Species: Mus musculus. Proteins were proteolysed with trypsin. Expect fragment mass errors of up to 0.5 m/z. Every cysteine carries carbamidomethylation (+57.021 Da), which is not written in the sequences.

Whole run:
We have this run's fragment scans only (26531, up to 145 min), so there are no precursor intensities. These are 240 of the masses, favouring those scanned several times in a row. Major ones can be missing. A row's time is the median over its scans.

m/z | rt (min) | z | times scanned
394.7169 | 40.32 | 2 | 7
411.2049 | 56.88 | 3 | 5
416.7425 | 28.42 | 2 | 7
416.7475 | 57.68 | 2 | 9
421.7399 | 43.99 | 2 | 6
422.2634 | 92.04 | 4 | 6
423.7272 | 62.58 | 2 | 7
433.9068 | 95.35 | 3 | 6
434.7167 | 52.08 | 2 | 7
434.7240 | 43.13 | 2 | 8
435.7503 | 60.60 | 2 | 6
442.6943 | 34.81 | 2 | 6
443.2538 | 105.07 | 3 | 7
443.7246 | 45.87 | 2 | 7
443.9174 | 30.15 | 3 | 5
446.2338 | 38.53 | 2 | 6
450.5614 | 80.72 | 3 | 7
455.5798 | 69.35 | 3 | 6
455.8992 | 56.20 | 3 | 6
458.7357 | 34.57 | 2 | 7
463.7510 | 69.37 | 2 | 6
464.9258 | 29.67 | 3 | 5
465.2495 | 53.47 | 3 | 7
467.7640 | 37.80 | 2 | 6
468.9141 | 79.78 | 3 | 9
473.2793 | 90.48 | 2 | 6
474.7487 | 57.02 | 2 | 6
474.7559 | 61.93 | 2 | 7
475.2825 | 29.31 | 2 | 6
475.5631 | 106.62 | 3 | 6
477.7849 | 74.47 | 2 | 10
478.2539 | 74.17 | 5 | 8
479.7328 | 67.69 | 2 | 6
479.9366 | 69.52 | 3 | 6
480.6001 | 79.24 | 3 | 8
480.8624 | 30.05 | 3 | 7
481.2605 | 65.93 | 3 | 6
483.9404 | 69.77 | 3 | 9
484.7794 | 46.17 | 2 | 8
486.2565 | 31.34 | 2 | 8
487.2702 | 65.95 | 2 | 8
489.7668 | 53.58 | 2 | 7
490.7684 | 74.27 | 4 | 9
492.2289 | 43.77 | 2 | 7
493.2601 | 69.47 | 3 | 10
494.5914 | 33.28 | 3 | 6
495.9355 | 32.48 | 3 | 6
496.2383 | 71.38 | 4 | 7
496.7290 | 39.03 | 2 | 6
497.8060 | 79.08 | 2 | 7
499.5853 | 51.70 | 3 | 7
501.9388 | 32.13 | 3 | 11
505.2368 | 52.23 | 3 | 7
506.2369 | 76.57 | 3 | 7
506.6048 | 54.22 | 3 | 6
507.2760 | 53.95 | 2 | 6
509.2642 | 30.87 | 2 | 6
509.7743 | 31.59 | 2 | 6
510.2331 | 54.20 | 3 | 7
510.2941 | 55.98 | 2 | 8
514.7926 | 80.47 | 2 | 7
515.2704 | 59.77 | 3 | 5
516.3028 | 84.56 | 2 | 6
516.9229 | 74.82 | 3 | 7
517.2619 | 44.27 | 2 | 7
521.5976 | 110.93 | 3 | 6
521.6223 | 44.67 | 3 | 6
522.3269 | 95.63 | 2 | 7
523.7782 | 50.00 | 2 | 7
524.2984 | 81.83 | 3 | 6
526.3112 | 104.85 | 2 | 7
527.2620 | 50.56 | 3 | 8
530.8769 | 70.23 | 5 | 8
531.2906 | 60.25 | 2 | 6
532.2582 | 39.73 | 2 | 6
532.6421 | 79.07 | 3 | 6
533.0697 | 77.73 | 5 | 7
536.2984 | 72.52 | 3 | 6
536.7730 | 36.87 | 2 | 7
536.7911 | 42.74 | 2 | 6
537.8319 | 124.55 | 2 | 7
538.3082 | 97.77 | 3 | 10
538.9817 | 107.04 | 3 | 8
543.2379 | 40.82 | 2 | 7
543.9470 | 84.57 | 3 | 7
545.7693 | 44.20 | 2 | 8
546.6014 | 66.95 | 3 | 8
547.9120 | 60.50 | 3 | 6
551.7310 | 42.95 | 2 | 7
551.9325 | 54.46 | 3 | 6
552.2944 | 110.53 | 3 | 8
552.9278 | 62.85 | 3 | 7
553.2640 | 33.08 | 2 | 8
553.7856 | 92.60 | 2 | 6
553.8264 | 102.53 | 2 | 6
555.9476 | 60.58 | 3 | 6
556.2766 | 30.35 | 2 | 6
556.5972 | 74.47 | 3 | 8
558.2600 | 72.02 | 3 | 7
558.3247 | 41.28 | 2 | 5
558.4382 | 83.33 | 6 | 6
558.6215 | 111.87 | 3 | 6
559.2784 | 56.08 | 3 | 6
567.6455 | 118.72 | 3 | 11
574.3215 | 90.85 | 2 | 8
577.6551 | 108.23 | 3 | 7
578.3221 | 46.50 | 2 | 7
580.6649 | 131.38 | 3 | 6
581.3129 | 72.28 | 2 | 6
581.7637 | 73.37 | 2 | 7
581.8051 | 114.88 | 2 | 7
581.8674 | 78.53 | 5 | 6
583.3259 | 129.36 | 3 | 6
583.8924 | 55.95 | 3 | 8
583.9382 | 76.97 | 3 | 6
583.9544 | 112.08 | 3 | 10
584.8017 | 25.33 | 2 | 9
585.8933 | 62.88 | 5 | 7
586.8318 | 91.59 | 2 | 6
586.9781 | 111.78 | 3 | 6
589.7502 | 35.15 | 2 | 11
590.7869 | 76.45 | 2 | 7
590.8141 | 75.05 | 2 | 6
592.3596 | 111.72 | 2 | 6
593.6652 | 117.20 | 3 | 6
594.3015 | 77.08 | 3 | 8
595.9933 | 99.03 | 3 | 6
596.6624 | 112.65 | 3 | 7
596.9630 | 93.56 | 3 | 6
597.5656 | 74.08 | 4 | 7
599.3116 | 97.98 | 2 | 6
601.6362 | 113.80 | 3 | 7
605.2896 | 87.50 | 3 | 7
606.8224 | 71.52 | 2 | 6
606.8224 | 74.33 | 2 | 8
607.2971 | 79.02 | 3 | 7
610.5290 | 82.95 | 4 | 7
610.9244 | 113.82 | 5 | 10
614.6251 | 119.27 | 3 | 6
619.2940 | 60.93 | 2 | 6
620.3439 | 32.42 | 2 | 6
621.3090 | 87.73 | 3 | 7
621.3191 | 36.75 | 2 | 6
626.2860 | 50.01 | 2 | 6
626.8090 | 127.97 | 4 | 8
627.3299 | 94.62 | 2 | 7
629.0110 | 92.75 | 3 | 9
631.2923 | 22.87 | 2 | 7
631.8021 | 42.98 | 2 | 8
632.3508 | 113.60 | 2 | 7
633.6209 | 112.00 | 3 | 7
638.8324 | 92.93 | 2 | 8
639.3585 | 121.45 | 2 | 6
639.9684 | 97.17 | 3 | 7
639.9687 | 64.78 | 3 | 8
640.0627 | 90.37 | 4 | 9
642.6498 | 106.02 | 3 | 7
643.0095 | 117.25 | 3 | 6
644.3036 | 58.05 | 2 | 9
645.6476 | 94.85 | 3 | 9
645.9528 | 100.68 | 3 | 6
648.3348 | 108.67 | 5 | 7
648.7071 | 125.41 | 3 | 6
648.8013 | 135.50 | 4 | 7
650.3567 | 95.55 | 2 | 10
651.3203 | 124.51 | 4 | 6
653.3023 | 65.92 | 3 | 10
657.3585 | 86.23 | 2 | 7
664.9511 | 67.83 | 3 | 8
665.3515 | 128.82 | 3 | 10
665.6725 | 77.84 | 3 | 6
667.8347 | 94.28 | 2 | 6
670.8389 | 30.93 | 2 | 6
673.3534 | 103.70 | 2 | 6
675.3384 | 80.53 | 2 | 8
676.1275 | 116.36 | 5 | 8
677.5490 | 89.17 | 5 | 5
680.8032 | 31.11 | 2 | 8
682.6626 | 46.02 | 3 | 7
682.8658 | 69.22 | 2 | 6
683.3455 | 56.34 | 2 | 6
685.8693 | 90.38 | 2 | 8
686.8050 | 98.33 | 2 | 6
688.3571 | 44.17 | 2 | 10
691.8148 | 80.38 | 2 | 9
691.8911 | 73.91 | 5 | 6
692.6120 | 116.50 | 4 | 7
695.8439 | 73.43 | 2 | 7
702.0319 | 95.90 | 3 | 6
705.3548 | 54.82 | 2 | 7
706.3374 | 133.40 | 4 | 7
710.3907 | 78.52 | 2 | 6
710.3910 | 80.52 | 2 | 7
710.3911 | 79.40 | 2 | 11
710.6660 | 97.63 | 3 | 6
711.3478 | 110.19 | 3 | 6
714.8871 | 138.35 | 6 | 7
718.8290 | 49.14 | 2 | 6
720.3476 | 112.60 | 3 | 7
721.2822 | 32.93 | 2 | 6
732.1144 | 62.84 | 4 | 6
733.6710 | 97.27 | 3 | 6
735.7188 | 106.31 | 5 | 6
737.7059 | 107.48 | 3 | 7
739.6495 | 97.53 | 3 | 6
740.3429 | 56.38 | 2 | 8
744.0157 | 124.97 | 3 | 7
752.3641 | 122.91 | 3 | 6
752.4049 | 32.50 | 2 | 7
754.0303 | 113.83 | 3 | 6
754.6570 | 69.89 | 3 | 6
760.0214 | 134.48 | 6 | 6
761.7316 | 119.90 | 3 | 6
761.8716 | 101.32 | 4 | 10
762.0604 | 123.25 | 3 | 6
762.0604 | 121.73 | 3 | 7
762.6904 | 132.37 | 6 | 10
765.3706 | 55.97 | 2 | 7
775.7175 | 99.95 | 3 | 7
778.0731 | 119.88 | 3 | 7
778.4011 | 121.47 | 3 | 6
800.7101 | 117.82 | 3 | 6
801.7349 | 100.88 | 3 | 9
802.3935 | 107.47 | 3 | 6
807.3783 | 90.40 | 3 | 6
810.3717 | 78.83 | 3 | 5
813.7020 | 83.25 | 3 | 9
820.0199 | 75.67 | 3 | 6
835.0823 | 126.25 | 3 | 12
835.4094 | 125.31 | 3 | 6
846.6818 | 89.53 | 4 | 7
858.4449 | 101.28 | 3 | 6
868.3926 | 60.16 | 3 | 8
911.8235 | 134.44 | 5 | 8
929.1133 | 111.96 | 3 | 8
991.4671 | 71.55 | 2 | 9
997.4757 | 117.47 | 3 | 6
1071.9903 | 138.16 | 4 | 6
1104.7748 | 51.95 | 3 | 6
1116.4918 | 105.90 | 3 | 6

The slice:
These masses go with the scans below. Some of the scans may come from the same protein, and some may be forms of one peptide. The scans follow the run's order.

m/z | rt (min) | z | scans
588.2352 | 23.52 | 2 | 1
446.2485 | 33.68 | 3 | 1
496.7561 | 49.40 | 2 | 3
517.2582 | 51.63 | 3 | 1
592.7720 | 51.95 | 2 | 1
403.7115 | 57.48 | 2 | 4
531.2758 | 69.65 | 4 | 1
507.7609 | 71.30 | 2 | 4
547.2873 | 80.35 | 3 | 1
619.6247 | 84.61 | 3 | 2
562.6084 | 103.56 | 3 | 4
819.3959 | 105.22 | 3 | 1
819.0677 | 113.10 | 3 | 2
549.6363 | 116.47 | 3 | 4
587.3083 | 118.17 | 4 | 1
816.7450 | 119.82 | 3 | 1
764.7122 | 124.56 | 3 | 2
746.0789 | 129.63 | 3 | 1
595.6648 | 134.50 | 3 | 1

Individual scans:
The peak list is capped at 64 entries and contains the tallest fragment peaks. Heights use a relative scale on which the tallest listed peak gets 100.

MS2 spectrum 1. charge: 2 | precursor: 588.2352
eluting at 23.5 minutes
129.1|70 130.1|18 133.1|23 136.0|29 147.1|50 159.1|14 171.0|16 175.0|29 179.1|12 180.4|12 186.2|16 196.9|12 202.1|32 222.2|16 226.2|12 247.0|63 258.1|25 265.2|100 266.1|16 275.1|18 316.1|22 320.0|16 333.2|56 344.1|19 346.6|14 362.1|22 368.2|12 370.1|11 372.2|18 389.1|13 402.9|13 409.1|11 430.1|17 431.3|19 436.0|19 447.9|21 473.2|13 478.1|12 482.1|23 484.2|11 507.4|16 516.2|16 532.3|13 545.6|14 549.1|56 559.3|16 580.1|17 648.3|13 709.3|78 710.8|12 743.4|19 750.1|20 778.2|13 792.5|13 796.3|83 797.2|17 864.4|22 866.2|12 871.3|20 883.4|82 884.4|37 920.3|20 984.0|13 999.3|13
Fragment matches: y1+ at 175.0, y3+ at 333.2, y5+ at 549.1, y6+ at 709.3, y7+ at 796.3, y8+ at 883.4, y3-NH3+ at 316.1, y5-NH3+ at 532.3, b3-H2O+ at 362.1, a2+ at 265.2, b2-H2O+ or y5++ at 275.1, imm(Y) at 136.0, y7+ iso1 at 797.2, y8+ iso1 at 884.4
Putative peptide: EYSSCTDTGR [near certain, 99%]
Source protein: 72 kDa type IV collagenase (Mmp2, P33434)

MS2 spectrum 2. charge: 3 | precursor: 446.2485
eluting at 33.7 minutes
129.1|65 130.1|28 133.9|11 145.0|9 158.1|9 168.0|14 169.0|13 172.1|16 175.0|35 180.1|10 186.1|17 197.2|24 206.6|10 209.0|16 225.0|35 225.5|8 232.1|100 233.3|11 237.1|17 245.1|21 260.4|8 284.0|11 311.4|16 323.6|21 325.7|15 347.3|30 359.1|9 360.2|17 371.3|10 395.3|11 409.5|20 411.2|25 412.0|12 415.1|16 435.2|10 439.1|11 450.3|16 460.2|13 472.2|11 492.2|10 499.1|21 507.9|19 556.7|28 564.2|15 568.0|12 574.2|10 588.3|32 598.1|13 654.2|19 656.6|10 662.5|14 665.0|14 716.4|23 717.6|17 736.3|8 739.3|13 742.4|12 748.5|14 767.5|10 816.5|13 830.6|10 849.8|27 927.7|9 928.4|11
Fragment matches: y1+ at 175.0, y2+ at 232.1, y3+ at 347.3, y4+ at 460.2, y5+ at 588.3, y6+ at 716.4, b2+ at 225.0, b4+ at 411.2, b6++ at 311.4
Putative peptide: SHVSPIKQLN[Deamidated]GR [near certain, 98%]
Source protein: Integrin alpha-M (Itgam, P05555)

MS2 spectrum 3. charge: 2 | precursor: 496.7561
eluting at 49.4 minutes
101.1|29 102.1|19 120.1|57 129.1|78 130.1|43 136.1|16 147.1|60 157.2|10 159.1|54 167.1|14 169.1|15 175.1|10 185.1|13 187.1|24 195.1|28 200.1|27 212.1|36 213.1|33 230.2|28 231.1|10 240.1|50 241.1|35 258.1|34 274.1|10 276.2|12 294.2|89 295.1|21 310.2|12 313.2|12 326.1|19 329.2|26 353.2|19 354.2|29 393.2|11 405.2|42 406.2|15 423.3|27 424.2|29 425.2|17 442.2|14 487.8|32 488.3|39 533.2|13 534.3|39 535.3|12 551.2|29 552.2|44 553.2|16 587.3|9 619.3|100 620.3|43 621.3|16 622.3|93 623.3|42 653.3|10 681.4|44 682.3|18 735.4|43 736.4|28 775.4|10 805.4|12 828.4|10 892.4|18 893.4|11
Fragment matches: y1+ at 147.1, y2+ at 294.2, y3+ at 423.3, y4+ at 551.2, y5+ at 622.3, y6+ at 735.4, b2+ at 258.1, b4+ at 442.2, y1-H2O+ at 129.1, y4-H2O+ at 533.2, b2-H2O+ at 240.1, b3-H2O+ at 353.2, b3-NH3+ at 354.2, b4-H2O+ at 424.2, b5-H2O+ at 552.2, b7-H2O+ at 828.4, a1+ at 101.1, a2+ at 230.2, y2-H2O+ or y4++ at 276.2, p-H2O++ at 487.8, imm(F) at 120.1, y5+ iso1 at 623.3
Putative peptide: QEIAQEFK [near certain, 99%]
Source protein: Annexin A5 (Anxa5, P48036)

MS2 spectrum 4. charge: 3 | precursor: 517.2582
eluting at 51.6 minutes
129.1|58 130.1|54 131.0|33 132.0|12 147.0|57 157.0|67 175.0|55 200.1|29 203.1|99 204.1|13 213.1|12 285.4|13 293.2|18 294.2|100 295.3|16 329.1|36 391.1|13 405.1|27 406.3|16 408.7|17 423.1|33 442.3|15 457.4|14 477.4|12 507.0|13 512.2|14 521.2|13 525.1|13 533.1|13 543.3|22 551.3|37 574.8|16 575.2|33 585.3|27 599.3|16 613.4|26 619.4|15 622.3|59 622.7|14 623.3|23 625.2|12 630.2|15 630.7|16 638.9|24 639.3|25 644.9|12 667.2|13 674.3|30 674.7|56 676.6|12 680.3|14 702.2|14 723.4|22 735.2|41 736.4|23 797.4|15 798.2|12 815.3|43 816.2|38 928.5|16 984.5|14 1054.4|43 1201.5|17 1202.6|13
Against scan 3, the neutral mass is about 557.26 Da heavier. The peaks in common include that scan's y1+, y2+, y3+, y4+, y5+ and y6+. Shifted by that mass: scan 3's b2+ to 815.3 (b7+ here).
Fragment matches: y1+ at 147.0, y2+ at 294.2, y3+ at 423.1, y4+ at 551.3, y5+ at 622.3, y6+ at 735.2, y9++ at 575.2, y10++ at 639.3, y11++ at 674.7, b2+ at 203.1, b7+ at 815.3, b7++ at 408.7, b8+ at 928.5, b12++ at 702.2, y1-H2O+ at 129.1, y3-H2O+ at 405.1, y4-H2O+ at 533.1, a2+ at 175.0, y6+ iso1 at 736.4
Putative peptide: SN[Deamidated]AQRQEIAQEFK [near certain, 98%]
Source protein: Annexin A5 (Anxa5, P48036)

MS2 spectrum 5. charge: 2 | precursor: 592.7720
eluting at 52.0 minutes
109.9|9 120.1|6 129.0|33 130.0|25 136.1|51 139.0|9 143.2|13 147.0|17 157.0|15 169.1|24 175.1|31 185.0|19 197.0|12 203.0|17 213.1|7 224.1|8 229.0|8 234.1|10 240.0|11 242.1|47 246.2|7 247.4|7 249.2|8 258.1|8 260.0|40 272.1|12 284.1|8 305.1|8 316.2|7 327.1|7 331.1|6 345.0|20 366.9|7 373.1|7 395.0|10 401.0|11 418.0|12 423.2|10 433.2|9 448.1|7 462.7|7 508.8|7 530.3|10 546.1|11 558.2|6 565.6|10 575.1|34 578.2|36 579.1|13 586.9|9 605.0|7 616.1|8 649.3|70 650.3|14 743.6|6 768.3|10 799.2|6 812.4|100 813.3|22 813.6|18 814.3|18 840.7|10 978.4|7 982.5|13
Fragment matches: y1+ at 175.1, y2+ at 246.2, y5+ at 578.2, y6+ at 649.3, y7+ at 812.4, y9+ at 982.5, b2+ at 203.0, b3+ at 260.0, b4+ at 373.1, y1-H2O+ at 157.0, y2-NH3+ at 229.0, y6-H2O++ at 316.2, b2-H2O+ at 185.0, b3-H2O+ at 242.1, imm(Y) at 136.1, y5+ iso1 at 579.1, y6+ iso1 at 650.3, y7+ iso1 at 813.3
Putative peptide: DSGLYACTAAR [near certain, 99%]
Source protein: Fibroblast growth factor receptor 2 (Fgfr2, P21803)

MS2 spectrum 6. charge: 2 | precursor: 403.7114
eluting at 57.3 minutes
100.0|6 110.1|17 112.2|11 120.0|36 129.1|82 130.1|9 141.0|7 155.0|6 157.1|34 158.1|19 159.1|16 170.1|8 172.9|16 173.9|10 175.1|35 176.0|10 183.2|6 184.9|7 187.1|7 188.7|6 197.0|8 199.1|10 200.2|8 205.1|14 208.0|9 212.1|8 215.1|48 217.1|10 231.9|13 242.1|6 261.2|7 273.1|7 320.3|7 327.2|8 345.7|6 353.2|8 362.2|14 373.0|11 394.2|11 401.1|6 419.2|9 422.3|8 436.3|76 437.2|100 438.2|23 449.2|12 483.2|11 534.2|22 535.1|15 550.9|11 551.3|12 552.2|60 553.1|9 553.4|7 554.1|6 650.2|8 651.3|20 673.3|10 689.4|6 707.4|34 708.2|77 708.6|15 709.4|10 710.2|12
Fragment matches: y1+ at 175.1, y4+ at 436.3, y5+ at 551.3, y6+ at 650.2, y7+ at 707.4, b2+ at 157.1, y2-NH3+ at 215.1, y3-NH3+ at 362.2, y4-NH3+ at 419.2, y7-H2O+ at 689.4, b4-H2O+ at 353.2, a2+ at 129.1, imm(F) at 120.0
Putative peptide: VGVN[Deamidated]GFGR [very likely, 90%]
Source protein: Glyceraldehyde-3-phosphate dehydrogenase (Gapdh, P16858)

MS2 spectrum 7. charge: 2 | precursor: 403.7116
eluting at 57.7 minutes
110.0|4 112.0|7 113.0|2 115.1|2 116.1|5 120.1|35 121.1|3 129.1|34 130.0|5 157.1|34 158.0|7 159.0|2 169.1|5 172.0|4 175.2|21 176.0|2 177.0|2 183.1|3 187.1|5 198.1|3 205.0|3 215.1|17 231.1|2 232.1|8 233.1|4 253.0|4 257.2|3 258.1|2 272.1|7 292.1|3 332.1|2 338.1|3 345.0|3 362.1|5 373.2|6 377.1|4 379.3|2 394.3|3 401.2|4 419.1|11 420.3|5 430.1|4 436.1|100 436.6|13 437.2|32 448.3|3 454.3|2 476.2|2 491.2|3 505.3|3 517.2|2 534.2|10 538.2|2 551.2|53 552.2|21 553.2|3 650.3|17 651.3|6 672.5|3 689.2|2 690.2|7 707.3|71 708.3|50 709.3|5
The same precursor as scan 6 and at about the same time. Shared peaks include scan 6's b2+, y1+, y4+, y5+, y6+ and y7+.
Fragment matches: y1+ at 175.2, y2+ at 232.1, y3+ at 379.3, y4+ at 436.1, y5+ at 551.2, y6+ at 650.3, y7+ at 707.3, b2+ at 157.1, y2-NH3+ at 215.1, y4-NH3+ at 419.1, y5-NH3+ at 534.2, a2+ at 129.1, imm(F) at 120.1, y5+ iso1 at 552.2, y6+ iso1 at 651.3
Putative peptide: VGVN[Deamidated]GFGR [very likely, 90%]
Source protein: Glyceraldehyde-3-phosphate dehydrogenase (Gapdh, P16858)

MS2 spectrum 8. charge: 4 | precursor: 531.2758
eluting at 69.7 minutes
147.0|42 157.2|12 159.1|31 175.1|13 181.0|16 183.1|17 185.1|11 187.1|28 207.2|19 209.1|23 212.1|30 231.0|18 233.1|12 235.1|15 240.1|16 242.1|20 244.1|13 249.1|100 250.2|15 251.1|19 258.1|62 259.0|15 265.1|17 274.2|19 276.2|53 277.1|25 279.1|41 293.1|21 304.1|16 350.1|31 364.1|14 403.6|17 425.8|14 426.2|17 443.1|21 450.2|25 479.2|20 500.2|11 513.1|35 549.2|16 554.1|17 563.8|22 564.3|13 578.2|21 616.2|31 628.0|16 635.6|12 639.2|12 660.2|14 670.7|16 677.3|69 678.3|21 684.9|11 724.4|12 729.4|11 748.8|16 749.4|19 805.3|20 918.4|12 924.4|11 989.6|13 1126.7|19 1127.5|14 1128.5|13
Fragment matches: y1+ at 147.0, y2+ at 276.2, y5+ at 549.2, y7+ at 677.3, y8+ at 805.3, y9+ at 918.4, y10+ at 989.6, y11+ at 1126.7, y11++ at 563.8, y12++ at 628.0, y14++ at 748.8, y17+++ at 616.2, b17++ at 924.4, y2-H2O+ at 258.1, y7-NH3+ at 660.2, a2+ at 249.1, a3+ at 364.1, y7+ iso1 at 678.3, y11+ iso1 at 1127.5
Putative peptide: LYDAYELKHALKGAGTDEK [near certain, 99%]
Source protein: Annexin A5 (Anxa5, P48036)

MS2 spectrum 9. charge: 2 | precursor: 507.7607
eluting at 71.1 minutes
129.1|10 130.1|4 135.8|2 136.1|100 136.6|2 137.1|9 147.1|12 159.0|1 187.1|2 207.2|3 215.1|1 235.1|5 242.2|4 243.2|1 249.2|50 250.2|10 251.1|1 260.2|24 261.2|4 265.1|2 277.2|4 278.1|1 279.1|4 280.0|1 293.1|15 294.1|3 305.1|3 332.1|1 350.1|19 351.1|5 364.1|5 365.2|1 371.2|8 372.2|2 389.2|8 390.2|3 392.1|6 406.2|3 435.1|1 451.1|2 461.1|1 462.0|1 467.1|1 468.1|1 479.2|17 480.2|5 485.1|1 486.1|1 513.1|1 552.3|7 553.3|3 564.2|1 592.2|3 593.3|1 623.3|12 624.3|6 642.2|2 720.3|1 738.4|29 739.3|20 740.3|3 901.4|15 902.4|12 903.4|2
Fragment matches: y1+ at 147.1, y2+ at 260.2, y3+ at 389.2, y4+ at 552.3, y5+ at 623.3, y6+ at 738.4, y7+ at 901.4, y7++ at 451.1, b2+ at 277.2, b3+ at 392.1, y1-H2O+ at 129.1, y2-H2O+ at 242.2, y3-H2O+ at 371.2, a2+ at 249.2, a3+ at 364.1, imm(Y) at 136.1, y4+ iso1 at 553.3, y5+ iso1 at 624.3
Putative peptide: LYDAYELK [near certain, 99%]
Source protein: Annexin A5 (Anxa5, P48036)

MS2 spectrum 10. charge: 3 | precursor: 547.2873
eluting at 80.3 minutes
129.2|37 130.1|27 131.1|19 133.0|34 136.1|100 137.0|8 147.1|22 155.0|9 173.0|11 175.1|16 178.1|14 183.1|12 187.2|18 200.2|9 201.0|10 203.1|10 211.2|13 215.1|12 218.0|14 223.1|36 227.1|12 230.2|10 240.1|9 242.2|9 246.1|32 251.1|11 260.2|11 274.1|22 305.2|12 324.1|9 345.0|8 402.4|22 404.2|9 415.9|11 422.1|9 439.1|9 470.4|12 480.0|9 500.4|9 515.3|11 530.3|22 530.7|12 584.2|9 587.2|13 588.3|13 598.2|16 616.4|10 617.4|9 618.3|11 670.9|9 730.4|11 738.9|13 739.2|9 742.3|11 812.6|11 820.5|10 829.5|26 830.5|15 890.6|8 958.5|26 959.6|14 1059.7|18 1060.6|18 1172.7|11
Fragment matches: y1+ at 175.1, y2+ at 274.1, y3+ at 402.4, y4+ at 515.3, y7+ at 829.5, y8+ at 958.5, y8++ at 480.0, y9+ at 1059.7, y9++ at 530.3, y10+ at 1172.7, y10++ at 587.2, y13++ at 738.9, b2+ at 251.1, a2+ at 223.1, imm(Y) at 136.1, y7+ iso1 at 830.5, y8+ iso1 at 959.6
Putative peptide: YSGCLTESNLIKVR [near certain, 99%]
Source protein: Protein-glutamine gamma-glutamyltransferase 2 (Tgm2, P21981)

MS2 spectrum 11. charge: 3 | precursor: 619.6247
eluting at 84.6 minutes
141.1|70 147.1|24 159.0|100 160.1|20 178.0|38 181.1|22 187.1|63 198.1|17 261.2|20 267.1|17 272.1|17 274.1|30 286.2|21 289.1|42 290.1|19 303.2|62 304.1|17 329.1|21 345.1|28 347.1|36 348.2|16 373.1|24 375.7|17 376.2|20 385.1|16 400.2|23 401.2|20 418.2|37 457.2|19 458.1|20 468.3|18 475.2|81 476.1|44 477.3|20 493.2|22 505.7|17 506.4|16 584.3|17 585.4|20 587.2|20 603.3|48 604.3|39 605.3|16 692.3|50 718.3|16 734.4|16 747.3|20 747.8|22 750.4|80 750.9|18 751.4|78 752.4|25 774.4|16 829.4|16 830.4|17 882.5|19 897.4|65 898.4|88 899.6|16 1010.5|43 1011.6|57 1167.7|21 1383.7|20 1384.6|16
Fragment matches: none made
Putative peptide: none found

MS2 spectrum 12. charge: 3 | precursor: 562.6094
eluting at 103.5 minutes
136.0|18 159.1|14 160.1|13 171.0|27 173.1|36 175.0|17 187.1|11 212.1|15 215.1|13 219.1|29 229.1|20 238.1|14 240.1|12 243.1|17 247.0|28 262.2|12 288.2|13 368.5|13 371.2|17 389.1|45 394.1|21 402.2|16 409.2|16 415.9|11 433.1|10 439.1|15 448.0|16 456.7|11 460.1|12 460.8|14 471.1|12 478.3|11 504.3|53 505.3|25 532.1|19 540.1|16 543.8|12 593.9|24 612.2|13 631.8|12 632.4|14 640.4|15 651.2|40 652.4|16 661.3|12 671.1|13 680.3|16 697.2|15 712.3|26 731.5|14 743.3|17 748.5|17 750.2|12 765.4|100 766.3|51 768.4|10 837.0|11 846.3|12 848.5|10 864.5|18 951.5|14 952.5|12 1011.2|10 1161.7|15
Fragment matches: none made
Putative peptide: not identified

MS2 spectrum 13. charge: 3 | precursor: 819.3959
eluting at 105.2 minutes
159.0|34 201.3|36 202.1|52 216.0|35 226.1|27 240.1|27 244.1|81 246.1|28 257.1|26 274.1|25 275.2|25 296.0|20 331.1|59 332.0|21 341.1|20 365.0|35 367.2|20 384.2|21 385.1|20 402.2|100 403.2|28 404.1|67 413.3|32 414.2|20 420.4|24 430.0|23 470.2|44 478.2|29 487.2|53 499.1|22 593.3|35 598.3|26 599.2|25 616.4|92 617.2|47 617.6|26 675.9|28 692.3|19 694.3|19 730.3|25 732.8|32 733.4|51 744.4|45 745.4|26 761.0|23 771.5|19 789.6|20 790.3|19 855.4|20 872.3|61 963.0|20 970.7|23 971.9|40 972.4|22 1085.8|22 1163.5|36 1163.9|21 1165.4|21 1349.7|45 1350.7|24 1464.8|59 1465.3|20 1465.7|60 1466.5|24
Fragment matches: y2+ at 246.1, y4+ at 404.1, y6+ at 616.4, y7+ at 744.4, y8+ at 872.3, y10+ at 1163.5, y11+ at 1349.7, y12+ at 1464.8, y12++ at 733.4, y13++ at 789.6, y16++ at 971.9, y18++ at 1085.8, b4+ at 402.2, y6-H2O+ at 598.3, y8-NH3+ at 855.4, b4-H2O+ at 384.2, b4+ iso1 at 403.2, y7+ iso1 at 745.4, y11+ iso1 at 1350.7
Putative peptide: ASQDISNYLN[Deamidated]WYQQKPDGTVK [very likely, 90%] or ASQDISNYLNWYQ[Deamidated]QKPDGTVK [long shot, 5%]
The peaks do not settle the modification site.
Source protein: MAb 31C6 light chain (LC, A0A0B6VQ20)

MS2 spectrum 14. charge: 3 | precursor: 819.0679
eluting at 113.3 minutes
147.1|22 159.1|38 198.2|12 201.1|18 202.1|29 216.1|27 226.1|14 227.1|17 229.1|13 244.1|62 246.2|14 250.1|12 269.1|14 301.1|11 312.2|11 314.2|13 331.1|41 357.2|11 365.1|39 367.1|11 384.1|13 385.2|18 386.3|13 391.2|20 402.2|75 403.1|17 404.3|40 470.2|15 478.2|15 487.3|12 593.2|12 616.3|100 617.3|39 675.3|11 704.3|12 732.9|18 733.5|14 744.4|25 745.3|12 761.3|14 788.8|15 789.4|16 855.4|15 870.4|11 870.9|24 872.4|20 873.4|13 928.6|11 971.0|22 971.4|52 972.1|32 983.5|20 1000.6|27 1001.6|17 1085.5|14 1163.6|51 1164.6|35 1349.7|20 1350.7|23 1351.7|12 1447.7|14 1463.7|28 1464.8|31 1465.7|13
Relative to scan 13, this peptide measures about 0.98 Da lighter. Recurring here: scan 13's y4+, y6+, y7+, y8+, y10+, y11+, y16++ and y18++.
Fragment matches: y1+ at 147.1, y2+ at 246.2, y4+ at 404.3, y6+ at 616.3, y7+ at 744.4, y8+ at 872.4, y9+ at 1000.6, y10+ at 1163.6, y11+ at 1349.7, y11++ at 675.3, y12+ at 1463.7, y13++ at 788.8, y14++ at 870.9, y16++ at 971.4, y18++ at 1085.5, b4+ at 402.2, y8-NH3+ at 855.4, y9-NH3+ at 983.5, b3-H2O+ at 269.1, b4-H2O+ at 384.1, b4-NH3+ at 385.2, a5+ at 487.3, b4+ iso1 at 403.1, y6+ iso1 at 617.3, y7+ iso1 at 745.3, y8+ iso1 at 873.4, y9+ iso1 at 1001.6, y10+ iso1 at 1164.6, y12+ iso1 at 1464.8
Putative peptide: ASQDISNYLNWYQQKPDGTVK [near certain, 99%]
Source protein: MAb 31C6 light chain (LC, A0A0B6VQ20)

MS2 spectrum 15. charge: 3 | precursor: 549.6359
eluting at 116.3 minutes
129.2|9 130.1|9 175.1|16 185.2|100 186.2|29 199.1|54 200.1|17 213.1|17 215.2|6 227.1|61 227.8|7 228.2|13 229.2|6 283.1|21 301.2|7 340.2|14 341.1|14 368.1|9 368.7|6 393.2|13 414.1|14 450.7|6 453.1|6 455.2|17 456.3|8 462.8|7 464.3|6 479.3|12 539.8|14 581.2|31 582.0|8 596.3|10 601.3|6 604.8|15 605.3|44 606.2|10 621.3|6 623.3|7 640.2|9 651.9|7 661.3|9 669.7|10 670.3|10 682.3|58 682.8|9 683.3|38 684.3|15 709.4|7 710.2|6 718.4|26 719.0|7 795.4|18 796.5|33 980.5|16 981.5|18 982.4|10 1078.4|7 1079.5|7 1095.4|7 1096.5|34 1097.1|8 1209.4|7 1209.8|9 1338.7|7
Fragment matches: y1+ at 175.1, y3+ at 393.2, y5+ at 581.2, y6+ at 682.3, y7+ at 795.4, y9+ at 980.5, y10+ at 1095.4, y11++ at 605.3, y12++ at 669.7, y13++ at 718.4, b2+ at 213.1, y10-NH3+ at 1078.4, a2+ at 185.2, y10-NH3++ or y10-H2O++ at 539.8, y11-NH3++ or y11-H2O++ at 596.3, y5+ iso1 at 582.0
Putative peptide: VIPELN[Deamidated]GKLTGMAFR [very likely, 90%]
Source protein: Glyceraldehyde-3-phosphate dehydrogenase (Gapdh, P16858)

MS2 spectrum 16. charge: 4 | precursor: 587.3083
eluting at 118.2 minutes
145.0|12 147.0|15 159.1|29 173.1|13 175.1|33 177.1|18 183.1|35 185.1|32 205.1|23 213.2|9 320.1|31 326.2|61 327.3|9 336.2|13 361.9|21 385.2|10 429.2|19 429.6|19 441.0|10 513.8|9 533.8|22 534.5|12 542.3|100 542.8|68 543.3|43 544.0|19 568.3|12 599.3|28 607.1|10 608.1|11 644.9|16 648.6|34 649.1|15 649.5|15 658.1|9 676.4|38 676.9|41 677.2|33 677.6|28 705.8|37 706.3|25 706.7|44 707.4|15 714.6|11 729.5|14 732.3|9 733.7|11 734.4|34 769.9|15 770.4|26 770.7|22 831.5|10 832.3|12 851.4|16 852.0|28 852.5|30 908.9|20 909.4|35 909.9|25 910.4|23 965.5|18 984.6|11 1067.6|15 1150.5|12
Fragment matches: y1+ at 175.1, y6++ at 336.2, y8++ at 429.2, y10++ at 542.3, y11++ at 599.3, y12++ at 648.6, y13++ at 705.8, y14++ at 770.4, y14+++ at 513.8, y15++ at 852.0, y16++ at 909.4, y17++ at 965.5, y18+++ at 676.4, b2+ at 205.1, b3+ at 320.1, b10+ at 1150.5, a2+ at 177.1
Putative peptide: FGDPLDYKDVIPEADRAGVIR [near certain, 99%]
Source protein: Integrin alpha-M (Itgam, P05555)

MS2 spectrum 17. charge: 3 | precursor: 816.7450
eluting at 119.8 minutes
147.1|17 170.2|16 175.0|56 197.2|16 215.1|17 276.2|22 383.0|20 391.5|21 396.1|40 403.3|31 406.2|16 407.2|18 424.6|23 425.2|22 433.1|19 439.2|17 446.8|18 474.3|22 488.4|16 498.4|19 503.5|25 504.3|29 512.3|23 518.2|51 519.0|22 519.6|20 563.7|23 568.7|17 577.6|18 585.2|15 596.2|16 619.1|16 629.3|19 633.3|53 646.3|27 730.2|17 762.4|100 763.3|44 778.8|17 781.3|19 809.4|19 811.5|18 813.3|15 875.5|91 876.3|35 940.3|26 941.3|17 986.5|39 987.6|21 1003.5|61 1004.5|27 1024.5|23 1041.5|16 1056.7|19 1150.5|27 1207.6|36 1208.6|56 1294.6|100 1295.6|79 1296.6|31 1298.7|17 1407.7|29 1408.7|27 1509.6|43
Fragment matches: y1+ at 175.0, y4+ at 504.3, y5+ at 633.3, y6+ at 762.4, y7+ at 875.5, y8+ at 1003.5, y9+ at 1150.5, y10+ at 1207.6, y11+ at 1294.6, y12+ at 1407.7, b4+ at 518.2, b5+ at 646.3, b6+ at 809.4, b7+ at 940.3, b8+ at 1041.5, b11+ at 1298.7, b5-NH3+ at 629.3, b8-NH3+ at 1024.5, y3+ or b3+ at 403.3, b4+ iso1 at 519.0, y6+ iso1 at 763.3, y7+ iso1 at 876.3, b7+ iso1 at 941.3, y8+ iso1 at 1004.5, y11+ iso1 at 1295.6, y12+ iso1 at 1408.7
Putative peptide: RVFDKYMTISGFQIEETIDR [near certain, 99%]
Source protein: Annexin A5 (Anxa5, P48036)

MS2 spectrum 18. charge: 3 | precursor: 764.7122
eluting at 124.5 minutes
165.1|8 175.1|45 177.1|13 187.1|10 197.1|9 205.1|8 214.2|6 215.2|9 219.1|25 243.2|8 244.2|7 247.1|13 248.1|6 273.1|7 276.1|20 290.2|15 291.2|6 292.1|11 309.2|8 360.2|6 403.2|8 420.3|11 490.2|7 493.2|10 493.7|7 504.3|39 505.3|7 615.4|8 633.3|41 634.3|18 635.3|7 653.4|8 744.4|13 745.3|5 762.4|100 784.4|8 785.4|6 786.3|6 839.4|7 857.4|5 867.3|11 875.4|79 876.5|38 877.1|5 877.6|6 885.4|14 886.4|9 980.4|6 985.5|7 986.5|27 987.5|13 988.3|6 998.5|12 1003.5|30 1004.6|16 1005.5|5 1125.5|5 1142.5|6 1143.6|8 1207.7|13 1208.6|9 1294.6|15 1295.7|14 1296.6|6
Relative to scan 17, this peptide measures about 156.10 Da lighter. Shared peaks include scan 17's y1+, y4+, y5+, y6+, y7+, y8+, y10+ and y11+. Shifted by that mass: that scan's b5+ to 490.2 (b4+ here), b6+ to 653.4 (b5+ here), b7+ to 784.4 (b6+ here), b8+ to 885.4 (b7+ here), b11+ to 1142.5 (b10+ here).
Fragment matches: y1+ at 175.1, y2+ at 290.2, y3+ at 403.2, y4+ at 504.3, y5+ at 633.3, y6+ at 762.4, y7+ at 875.4, y8+ at 1003.5, y10+ at 1207.7, y11+ at 1294.6, b2+ at 247.1, b4+ at 490.2, b5+ at 653.4, b6+ at 784.4, b7+ at 885.4, b8+ at 998.5, b10+ at 1142.5, y2-NH3+ at 273.1, y5-H2O+ at 615.4, y6-H2O+ at 744.4, y8-H2O+ at 985.5, y8-NH3+ at 986.5, b7-H2O+ at 867.3, b8-H2O+ at 980.4, b10-NH3+ at 1125.5, a2+ at 219.1, y4+ iso1 at 505.3, y5+ iso1 at 634.3, y7+ iso1 at 876.5, b7+ iso1 at 886.4, y8-NH3+ iso1 at 987.5, y8+ iso1 at 1004.6, y10+ iso1 at 1208.6, y11+ iso1 at 1295.7
Putative peptide: VFDKYMTISGFQIEETIDR [near certain, 99%]
Source protein: Annexin A5 (Anxa5, P48036)

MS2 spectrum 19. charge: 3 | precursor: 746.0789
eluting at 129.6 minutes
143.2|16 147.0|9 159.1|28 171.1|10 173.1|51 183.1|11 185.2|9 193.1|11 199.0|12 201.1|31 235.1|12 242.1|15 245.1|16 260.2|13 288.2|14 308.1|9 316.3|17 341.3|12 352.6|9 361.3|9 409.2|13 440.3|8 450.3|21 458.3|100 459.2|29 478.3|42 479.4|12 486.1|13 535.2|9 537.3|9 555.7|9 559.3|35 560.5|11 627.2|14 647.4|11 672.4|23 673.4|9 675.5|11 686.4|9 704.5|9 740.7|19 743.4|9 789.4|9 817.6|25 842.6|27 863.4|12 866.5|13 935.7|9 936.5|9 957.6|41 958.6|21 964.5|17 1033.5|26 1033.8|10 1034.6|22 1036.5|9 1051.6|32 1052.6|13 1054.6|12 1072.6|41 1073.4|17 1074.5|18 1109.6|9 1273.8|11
Fragment matches: none made
Putative peptide: no peptide assigned

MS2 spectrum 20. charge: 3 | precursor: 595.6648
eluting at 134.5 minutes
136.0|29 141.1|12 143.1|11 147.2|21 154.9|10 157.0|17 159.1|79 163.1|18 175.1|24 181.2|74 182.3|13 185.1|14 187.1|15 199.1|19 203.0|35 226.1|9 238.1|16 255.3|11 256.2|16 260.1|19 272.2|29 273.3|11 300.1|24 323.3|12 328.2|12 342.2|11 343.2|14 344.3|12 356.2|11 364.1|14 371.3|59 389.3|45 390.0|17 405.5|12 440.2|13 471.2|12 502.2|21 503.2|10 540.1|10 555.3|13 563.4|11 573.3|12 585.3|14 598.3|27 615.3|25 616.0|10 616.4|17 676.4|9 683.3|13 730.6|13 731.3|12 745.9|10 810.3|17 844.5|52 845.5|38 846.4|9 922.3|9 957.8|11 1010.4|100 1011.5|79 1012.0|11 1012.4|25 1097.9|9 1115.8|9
Fragment matches: y1+ at 147.2, y2+ at 260.1, y3+ at 389.3, y5+ at 615.3, y7+ at 844.5, b2+ at 203.0, b5+ at 573.3, b9++ at 471.2, b2-H2O+ at 185.1, b5-H2O+ at 555.3, a2+ at 175.1, b3-H2O+ or y3-H2O+ at 371.3, b4+ or y4+ at 502.2, imm(W) at 159.1
Putative peptide: TTWIAPGTLNDLLELK [near certain, 99%]
Source protein: Aldehyde oxidase 3 (Aox3, G3X982)

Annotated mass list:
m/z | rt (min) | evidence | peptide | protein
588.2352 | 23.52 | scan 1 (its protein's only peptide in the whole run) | EYSSCTDTGR | Mmp2 (rests on one peptide)
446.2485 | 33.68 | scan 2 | SHVSPIKQLN[Deamidated]GR | Itgam
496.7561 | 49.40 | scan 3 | QEIAQEFK | Anxa5
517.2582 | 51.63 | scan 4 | SN[Deamidated]AQRQEIAQEFK | Anxa5
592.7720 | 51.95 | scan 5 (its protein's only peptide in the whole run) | DSGLYACTAAR | Fgfr2 (rests on one peptide)
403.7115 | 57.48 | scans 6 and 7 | VGVN[Deamidated]GFGR | Gapdh
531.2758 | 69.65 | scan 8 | LYDAYELKHALKGAGTDEK | Anxa5
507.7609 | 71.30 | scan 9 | LYDAYELK | Anxa5
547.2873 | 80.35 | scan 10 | YSGCLTESNLIKVR | Tgm2
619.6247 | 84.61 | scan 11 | unassigned | -
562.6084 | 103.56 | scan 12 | unassigned | -
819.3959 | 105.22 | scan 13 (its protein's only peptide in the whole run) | ASQDISNYLN[Deamidated]WYQQKPDGTVK (site uncertain) | MAb 31C6 light chain (A0A0B6VQ20) (rests on one peptide)
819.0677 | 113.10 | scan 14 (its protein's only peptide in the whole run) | ASQDISNYLNWYQQKPDGTVK | MAb 31C6 light chain (A0A0B6VQ20) (rests on one peptide)
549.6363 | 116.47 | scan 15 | VIPELN[Deamidated]GKLTGMAFR | Gapdh
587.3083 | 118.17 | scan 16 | FGDPLDYKDVIPEADRAGVIR | Itgam
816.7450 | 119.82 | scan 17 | RVFDKYMTISGFQIEETIDR | Anxa5
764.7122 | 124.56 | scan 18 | VFDKYMTISGFQIEETIDR | Anxa5
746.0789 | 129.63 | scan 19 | unassigned | -
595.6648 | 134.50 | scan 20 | TTWIAPGTLNDLLELK | Aox3

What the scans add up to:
- Scans 2 and 16: 2 peptides of Integrin alpha-M (Itgam, P05555). These scans cover residues 213-224 and 262-282 of its 1153 residues.
- Scans 3, 4, 8, 9, 17 and 18: 6 peptides of Annexin A5 (Anxa5, P48036). These scans cover residues 44-56, 88-106 and 206-225 of its 319 residues.
- Scans 6, 7 and 15: 2 peptides of Glyceraldehyde-3-phosphate dehydrogenase (Gapdh, P16858). These scans cover residues 4-11 and 218-232 of its 333 residues.